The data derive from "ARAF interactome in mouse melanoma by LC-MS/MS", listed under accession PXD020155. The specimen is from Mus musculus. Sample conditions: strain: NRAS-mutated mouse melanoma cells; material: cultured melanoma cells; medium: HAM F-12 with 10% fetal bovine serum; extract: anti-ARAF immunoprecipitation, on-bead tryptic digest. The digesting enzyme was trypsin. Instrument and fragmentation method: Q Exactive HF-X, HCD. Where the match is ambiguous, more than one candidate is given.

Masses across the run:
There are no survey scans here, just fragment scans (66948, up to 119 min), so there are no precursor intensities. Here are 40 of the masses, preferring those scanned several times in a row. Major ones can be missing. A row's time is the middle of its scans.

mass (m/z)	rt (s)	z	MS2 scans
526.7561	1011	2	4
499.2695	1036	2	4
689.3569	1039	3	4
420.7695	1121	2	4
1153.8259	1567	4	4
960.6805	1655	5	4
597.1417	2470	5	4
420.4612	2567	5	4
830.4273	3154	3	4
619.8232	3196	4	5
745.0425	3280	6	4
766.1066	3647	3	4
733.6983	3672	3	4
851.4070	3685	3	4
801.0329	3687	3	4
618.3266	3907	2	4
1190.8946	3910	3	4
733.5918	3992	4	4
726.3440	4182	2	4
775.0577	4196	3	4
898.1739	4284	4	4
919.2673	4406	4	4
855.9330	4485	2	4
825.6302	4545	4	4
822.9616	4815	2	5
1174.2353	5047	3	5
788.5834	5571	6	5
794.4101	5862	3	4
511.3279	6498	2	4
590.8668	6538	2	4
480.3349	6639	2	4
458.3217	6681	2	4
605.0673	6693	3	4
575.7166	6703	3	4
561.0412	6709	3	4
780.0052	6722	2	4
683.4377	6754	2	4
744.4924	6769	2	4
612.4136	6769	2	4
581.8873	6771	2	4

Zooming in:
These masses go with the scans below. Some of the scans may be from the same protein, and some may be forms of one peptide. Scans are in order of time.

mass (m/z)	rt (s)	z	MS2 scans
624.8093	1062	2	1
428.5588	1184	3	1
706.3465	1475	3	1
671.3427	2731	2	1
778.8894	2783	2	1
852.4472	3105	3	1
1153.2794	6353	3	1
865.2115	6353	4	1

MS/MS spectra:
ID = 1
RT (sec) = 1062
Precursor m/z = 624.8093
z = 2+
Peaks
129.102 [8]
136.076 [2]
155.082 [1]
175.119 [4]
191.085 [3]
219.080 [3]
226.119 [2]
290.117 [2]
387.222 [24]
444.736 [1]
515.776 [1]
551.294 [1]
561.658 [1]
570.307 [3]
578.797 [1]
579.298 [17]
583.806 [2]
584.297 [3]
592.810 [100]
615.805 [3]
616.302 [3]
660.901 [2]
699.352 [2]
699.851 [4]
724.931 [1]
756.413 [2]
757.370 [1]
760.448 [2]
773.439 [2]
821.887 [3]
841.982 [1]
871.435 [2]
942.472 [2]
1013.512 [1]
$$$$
Assigned peaks: 175.119 = y1 +R | 773.439 = y6 | 387.222 = y6^2+ | 444.736 = y7^2+ +D | 515.776 = y9^2+ +AA | 551.294 = y10^2+ +A | 219.080 = b2 +M(ox)A | 290.117 = b3 +A | 570.307 = y4-17 | 756.413 = y6-17 | 871.435 = y7-17 | 942.472 = y8-17 | 1013.512 = y9-17 | 155.082 = b2-64 | 226.119 = b3-64 | 191.085 = a2 | 592.810 = precursor-64^2+ | 615.805 = precursor-18^2+ | 616.302 = precursor-17^2+
What it could be:
1. M(ox)AAADSVQQRR	99%

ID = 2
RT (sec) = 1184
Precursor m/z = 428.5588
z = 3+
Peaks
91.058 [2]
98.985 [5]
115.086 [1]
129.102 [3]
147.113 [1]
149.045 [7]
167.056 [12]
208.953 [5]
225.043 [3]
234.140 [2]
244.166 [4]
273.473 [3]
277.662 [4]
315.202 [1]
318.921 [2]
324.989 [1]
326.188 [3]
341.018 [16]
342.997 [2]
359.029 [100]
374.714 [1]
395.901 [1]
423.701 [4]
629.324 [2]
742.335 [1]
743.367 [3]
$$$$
Assigned peaks: 147.113 = y1 +K | 244.166 = y2 +P | 423.701 = b7^2+ | 129.102 = y1-18 | 277.662 = b5-98^2+ | 326.188 = b6-98^2+ | 374.714 = b7-98^2+ | 395.901 = precursor-98^3+
What it could be:
1. RRTAS(ph)PPPPPK	80%
2. RRT(ph)ASPPPPPK	5%

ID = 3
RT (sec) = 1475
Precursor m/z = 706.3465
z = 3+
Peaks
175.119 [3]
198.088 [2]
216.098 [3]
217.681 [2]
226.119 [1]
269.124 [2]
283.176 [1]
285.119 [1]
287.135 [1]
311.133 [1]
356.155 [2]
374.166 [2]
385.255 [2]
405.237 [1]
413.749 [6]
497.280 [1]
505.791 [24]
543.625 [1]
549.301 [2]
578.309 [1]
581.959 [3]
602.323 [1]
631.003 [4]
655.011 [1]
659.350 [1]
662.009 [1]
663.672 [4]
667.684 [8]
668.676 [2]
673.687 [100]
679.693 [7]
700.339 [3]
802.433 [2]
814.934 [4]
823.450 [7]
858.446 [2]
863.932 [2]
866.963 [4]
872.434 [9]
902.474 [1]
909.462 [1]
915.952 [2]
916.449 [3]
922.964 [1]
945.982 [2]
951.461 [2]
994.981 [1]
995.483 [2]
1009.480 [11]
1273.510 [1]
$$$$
Assigned peaks: 175.119 = y1 +R | 385.255 = y3 +PI | 413.749 = y7^2+ | 505.791 = y9^2+ +PS | 872.434 = y15^2+ | 915.952 = y16^2+ +S | 951.461 = y17^2+ +A | 994.981 = y18^2+ +S | 216.098 = b3 +GAS | 287.135 = b4 +A | 374.166 = b5 +S | 405.237 = y7-17^2+ | 497.280 = y9-17^2+ | 823.450 = y15-98^2+ | 863.932 = y15-17^2+ | 866.963 = y16-98^2+ | 902.474 = y17-98^2+ | 198.088 = b3-18 | 269.124 = b4-18 | 356.155 = b5-18 | 1009.480 = b11-98 | 922.964 = b19-98^2+ | 673.687 = precursor-98^3+ | 700.339 = precursor-18^3+ | 226.119 = PQ internal | 916.449 = y16^2+ 13C | 995.483 = y18^2+ 13C
What it could be:
1. GASASPQGRQS(ph)PSPSTRPIR	75%

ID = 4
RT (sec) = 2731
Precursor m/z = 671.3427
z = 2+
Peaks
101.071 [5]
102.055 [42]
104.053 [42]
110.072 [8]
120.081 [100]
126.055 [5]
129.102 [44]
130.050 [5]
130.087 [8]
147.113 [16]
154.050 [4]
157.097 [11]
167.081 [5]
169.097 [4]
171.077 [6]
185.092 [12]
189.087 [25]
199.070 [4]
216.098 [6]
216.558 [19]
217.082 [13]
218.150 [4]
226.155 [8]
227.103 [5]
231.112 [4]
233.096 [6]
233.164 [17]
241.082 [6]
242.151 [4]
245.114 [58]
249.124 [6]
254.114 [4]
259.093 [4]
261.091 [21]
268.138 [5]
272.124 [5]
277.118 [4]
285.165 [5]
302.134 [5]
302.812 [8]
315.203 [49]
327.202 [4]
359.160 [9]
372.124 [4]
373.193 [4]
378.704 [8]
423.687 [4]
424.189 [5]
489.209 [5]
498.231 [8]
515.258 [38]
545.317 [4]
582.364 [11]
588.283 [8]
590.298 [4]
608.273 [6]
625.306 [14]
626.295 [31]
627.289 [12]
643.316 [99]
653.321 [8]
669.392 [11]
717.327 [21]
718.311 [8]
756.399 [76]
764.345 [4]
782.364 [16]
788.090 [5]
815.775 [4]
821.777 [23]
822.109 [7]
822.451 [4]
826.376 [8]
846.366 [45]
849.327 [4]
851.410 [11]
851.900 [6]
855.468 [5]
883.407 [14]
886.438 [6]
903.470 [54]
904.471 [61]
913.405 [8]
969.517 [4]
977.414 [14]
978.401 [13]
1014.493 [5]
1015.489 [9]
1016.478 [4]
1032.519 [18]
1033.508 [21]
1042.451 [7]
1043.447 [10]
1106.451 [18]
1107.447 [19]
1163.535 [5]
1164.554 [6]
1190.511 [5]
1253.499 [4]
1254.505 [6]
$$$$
Assigned peaks: 147.113 = y1 +K | 218.150 = y2 +A | 315.203 = y3 +P | 582.364 = y6 +PAV | 669.392 = y7 +S | 855.468 = y8 +W | 969.517 = y9 +N | 185.092 = b2 +SP | 272.124 = b3 +S | 129.102 = y1-18 | 130.087 = y1-17 | 167.081 = b2-18 | 254.114 = b3-18 | 157.097 = a2
What it could be:
1. SPSTNWSPAVPAK	90%

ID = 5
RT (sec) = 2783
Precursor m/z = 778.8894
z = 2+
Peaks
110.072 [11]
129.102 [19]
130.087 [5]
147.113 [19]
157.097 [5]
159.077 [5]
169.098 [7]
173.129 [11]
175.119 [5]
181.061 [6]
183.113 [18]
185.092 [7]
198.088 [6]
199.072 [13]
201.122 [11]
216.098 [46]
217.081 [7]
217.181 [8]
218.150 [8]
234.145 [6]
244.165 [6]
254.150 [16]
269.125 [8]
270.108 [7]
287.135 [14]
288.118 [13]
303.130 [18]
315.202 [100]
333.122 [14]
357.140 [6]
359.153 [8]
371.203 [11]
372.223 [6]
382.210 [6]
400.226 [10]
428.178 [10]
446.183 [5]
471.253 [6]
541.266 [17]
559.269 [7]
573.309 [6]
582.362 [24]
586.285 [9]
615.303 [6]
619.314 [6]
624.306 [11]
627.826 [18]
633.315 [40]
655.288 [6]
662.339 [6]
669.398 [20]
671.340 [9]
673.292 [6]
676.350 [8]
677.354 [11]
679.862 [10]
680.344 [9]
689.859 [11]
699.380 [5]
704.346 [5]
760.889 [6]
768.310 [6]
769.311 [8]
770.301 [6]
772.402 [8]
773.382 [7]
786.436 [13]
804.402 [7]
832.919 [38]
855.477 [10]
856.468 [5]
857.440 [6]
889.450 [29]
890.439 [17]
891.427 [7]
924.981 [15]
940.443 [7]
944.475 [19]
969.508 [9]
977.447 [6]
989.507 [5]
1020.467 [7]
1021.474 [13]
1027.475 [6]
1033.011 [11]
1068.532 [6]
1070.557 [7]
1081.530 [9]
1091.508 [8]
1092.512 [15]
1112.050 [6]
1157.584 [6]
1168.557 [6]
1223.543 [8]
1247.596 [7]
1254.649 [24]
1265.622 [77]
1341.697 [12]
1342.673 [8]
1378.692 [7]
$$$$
Against scan 4, this peptide measures about 215.09 Da heavier. Shared peaks include scan 4's y1, y2, y3, y6, y7, y8 and y9.
Assigned peaks: 147.113 = y1 +K | 218.150 = y2 +A | 315.202 = y3 +P | 582.362 = y6 +PAV | 669.398 = y7 +S | 855.477 = y8 +W | 969.508 = y9 +N | 1070.557 = y10 +T | 1157.584 = y11 +S | 1254.649 = y12 +P | 627.826 = y12^2+ | 1341.697 = y13 +S | 671.340 = y13^2+ | 216.098 = b2 +SQ | 303.130 = b3 +S | 129.102 = y1-18 | 130.087 = y1-17 | 201.122 = y2-17 | 619.314 = y12-17^2+ | 662.339 = y13-18^2+ | 198.088 = b2-18 | 199.072 = b2-17 | 673.292 = PSTNWS internal
What it could be:
1. SQSPSTNWSPAVPAK	99%

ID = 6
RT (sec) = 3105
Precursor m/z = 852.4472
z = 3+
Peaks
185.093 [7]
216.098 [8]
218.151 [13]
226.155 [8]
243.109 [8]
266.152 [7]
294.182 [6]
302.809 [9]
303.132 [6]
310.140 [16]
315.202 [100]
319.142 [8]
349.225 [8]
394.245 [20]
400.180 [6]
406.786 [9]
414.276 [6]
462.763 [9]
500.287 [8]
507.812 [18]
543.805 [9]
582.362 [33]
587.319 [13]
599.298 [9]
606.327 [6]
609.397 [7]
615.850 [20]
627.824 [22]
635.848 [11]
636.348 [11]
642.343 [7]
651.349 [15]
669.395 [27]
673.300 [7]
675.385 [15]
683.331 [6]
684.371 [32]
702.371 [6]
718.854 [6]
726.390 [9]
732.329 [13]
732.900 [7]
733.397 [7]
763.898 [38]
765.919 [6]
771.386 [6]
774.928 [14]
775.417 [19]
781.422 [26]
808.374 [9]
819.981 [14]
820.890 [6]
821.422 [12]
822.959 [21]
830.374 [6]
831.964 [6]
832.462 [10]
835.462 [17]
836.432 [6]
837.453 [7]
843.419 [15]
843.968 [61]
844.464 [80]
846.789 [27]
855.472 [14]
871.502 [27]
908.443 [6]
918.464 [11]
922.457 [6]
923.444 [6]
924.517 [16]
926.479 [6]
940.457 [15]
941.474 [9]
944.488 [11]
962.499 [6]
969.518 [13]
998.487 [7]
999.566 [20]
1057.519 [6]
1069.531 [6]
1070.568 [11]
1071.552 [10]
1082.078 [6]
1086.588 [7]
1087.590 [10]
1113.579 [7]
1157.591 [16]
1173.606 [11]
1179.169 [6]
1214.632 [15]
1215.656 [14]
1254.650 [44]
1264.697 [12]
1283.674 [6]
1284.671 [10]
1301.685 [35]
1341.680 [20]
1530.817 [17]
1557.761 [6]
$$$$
Relative to scan 5, this peptide measures about 998.56 Da heavier. Recurring here: scan 5's y7, y8, y9, y10, y11, y12, y12^2+ and y13. Moved by the same mass: scan 5's b3 to 1301.685 (b13 here).
Assigned peaks: 218.151 = y2 +AK | 315.202 = y3 +P | 414.276 = y4 +V | 582.362 = y6 +PA | 669.395 = y7 +S | 855.472 = y8 +W | 969.518 = y9 +N | 1070.568 = y10 +T | 1157.591 = y11 +S | 1254.650 = y12 +P | 627.824 = y12^2+ | 1341.680 = y13 +S | 226.155 = b2 +KP | 394.245 = b4 +PA | 675.385 = b7 +PPS | 871.502 = b9 +PV | 999.566 = b10 +Q | 500.287 = b10^2+ | 1086.588 = b11 +S | 543.805 = b11^2+ | 1301.685 = b13 +QS | 651.349 = b13^2+ | 1071.552 = b21^2+ | 837.453 = y8-18 | 1283.674 = b13-18 | 1284.671 = b13-17 | 642.343 = b13-18^2+ | 266.152 = PPA internal | 303.132 = SQS internal | 606.327 = PPSPVQ internal | 673.300 = PSTNWS internal
What it could be:
1. KPPAPPSPVQSQSPSTNWSPAVPAK	99%

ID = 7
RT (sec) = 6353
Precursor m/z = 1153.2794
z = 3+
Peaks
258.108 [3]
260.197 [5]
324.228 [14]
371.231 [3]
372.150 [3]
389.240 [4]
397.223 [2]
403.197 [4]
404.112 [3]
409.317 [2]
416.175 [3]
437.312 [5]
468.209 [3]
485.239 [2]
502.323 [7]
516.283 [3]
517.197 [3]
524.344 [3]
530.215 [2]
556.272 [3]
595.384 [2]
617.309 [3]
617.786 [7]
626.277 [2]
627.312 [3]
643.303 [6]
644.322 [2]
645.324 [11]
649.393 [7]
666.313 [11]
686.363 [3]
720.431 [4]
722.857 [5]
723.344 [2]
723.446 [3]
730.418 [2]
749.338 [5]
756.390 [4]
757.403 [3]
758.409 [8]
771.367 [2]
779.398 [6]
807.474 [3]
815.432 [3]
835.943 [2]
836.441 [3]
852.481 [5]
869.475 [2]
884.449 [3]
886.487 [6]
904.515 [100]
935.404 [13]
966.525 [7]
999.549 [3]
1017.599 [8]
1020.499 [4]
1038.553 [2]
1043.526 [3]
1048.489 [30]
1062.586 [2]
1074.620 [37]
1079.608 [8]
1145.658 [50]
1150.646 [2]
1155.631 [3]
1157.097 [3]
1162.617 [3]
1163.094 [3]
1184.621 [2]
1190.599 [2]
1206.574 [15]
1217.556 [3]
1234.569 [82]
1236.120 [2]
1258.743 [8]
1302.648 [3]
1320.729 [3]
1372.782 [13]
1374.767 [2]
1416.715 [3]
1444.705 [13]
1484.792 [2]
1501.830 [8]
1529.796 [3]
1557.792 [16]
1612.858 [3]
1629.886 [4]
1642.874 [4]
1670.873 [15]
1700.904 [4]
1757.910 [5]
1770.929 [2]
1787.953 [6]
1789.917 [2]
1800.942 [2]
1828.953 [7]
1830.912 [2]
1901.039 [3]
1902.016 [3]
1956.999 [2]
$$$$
Assigned peaks: 260.197 = y2 +LK | 389.240 = y3 +E | 502.323 = y4 +L | 649.393 = y5 +F | 720.431 = y6 +A | 904.515 = y8 +PS | 1017.599 = y9 +I | 1074.620 = y10 +G | 1145.658 = y11 +A | 1258.743 = y12 +I | 1372.782 = y13 +N | 1501.830 = y14 +E | 1629.886 = y15 +Q | 1787.953 = y17 +SA | 1901.039 = y18 +L | 749.338 = b6 | 935.404 = b8 +GE | 468.209 = b8^2+ | 1048.489 = b9 +L | 1234.569 = b10 +W | 617.786 = b10^2+ | 666.313 = b11^2+ +P | 1444.705 = b12 +L | 722.857 = b12^2+ | 1557.792 = b13 +L | 779.398 = b13^2+ | 1670.873 = b14 +L | 835.943 = b14^2+ | 1757.910 = b15 +S | 1828.953 = b16 +A | 1956.999 = b17 +Q | 1043.526 = b18^2+ +E | 1157.097 = b20^2+ +NI | 371.231 = y3-18 | 1484.792 = y14-17 | 1612.858 = y15-17 | 1770.929 = y17-17 | 1020.499 = a9 | 1206.574 = a10 | 1416.715 = a12 | 1529.796 = a13 | 1642.874 = a14 | 1800.942 = a16 | 258.108 = QE internal | 324.228 = PLL internal | 372.150 = QEN internal | 397.223 = LWP internal | 403.197 = PSAF internal | 416.175 = SAQE internal | 437.312 = PLLL internal | 485.239 = QENI internal | 516.283 = PSAFL internal | 524.344 = PLLLS internal | 595.384 = PLLLSA internal | 645.324 = PSAFLE internal | 836.441 = b14^2+ 13C
What it could be:
1. NAREFMGELWPLLLSAQENIAGIPSAFLELK	99%

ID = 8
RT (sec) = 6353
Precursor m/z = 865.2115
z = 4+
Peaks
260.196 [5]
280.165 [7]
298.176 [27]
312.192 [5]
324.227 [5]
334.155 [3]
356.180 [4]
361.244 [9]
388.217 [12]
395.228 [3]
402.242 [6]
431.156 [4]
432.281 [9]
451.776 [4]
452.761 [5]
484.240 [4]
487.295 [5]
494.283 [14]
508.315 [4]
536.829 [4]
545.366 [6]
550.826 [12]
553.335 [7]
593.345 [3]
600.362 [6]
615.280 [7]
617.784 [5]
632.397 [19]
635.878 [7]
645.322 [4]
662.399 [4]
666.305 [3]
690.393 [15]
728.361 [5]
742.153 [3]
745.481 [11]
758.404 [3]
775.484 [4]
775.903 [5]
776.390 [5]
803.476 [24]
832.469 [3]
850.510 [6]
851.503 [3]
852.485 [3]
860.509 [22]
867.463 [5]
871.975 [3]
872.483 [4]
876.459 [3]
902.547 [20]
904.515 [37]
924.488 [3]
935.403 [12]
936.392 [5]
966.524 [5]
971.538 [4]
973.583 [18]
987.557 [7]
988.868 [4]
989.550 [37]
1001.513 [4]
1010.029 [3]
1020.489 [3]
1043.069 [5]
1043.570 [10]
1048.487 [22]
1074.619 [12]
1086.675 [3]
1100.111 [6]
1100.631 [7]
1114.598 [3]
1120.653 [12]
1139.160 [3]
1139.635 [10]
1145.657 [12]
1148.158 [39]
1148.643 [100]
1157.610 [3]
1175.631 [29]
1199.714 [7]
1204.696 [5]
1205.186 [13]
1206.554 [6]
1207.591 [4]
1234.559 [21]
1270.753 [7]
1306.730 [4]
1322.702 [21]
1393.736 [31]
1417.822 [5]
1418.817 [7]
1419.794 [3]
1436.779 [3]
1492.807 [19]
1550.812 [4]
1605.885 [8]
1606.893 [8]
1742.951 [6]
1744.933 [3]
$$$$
Same neutral mass as scan 7, in a different charge state and at about the same time. Recurring here: that scan's b8, b9, b10, b10^2+, y2, y8, y10 and y11.
Assigned peaks: 260.196 = y2 +LK | 904.515 = y8 | 452.761 = y8^2+ | 1074.619 = y10 +GI | 1145.657 = y11 +A | 935.403 = b8 | 1048.487 = b9 +L | 1234.559 = b10 +W | 617.784 = b10^2+ | 395.228 = y7-18^2+ | 1020.489 = a9
What it could be:
1. NAREFMGELWPLLLSAQENIAGIPSAFLELK	90%
Likely co-fragmented peptide: SPLPLTLQHLVAFWEDISLATIK, 3+, precursor 864.82. Ions: 298.176 = b3 | 361.244 = y3 | 432.281 = y4 | 508.315 = b5 | 545.366 = y5 | 632.397 = y6 | 745.481 = y7 | 860.509 = y8 | 987.557 = b9 | 989.550 = y9 | 1175.631 = y10 | 1199.714 = b11 | 1270.753 = b12 | 1322.702 = y11 | 1393.736 = y12 | 1417.822 = b13 | 1492.807 = y13 | 1605.885 = y14 | 1742.951 = y15

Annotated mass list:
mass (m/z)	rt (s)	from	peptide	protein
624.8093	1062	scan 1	M(ox)AAADSVQQRR	Srrm1
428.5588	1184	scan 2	RRTAS(ph)PPPPPK (site uncertain)	Srrm1
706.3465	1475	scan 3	GASASPQGRQS(ph)PSPSTRPIR (uncertain)	Srrm1, if the peptide is right
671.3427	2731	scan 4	SPSTNWSPAVPAK	Srrm1
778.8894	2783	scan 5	SQSPSTNWSPAVPAK	Srrm1
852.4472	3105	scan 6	KPPAPPSPVQSQSPSTNWSPAVPAK	Srrm1
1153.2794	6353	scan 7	NAREFMGELWPLLLSAQENIAGIPSAFLELK	Srrm1
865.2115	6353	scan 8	NAREFMGELWPLLLSAQENIAGIPSAFLELK	Srrm1

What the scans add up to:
- Scans 1, 2, 4, 5, 6, 7 and 8: 6 peptides of Serine/arginine repetitive matrix protein 1 (Srrm1, Q52KI8). These scans cover residues 97-127, 471-481, 631-641 and 804-828 of its 946 residues. Scan 3 may belong here too.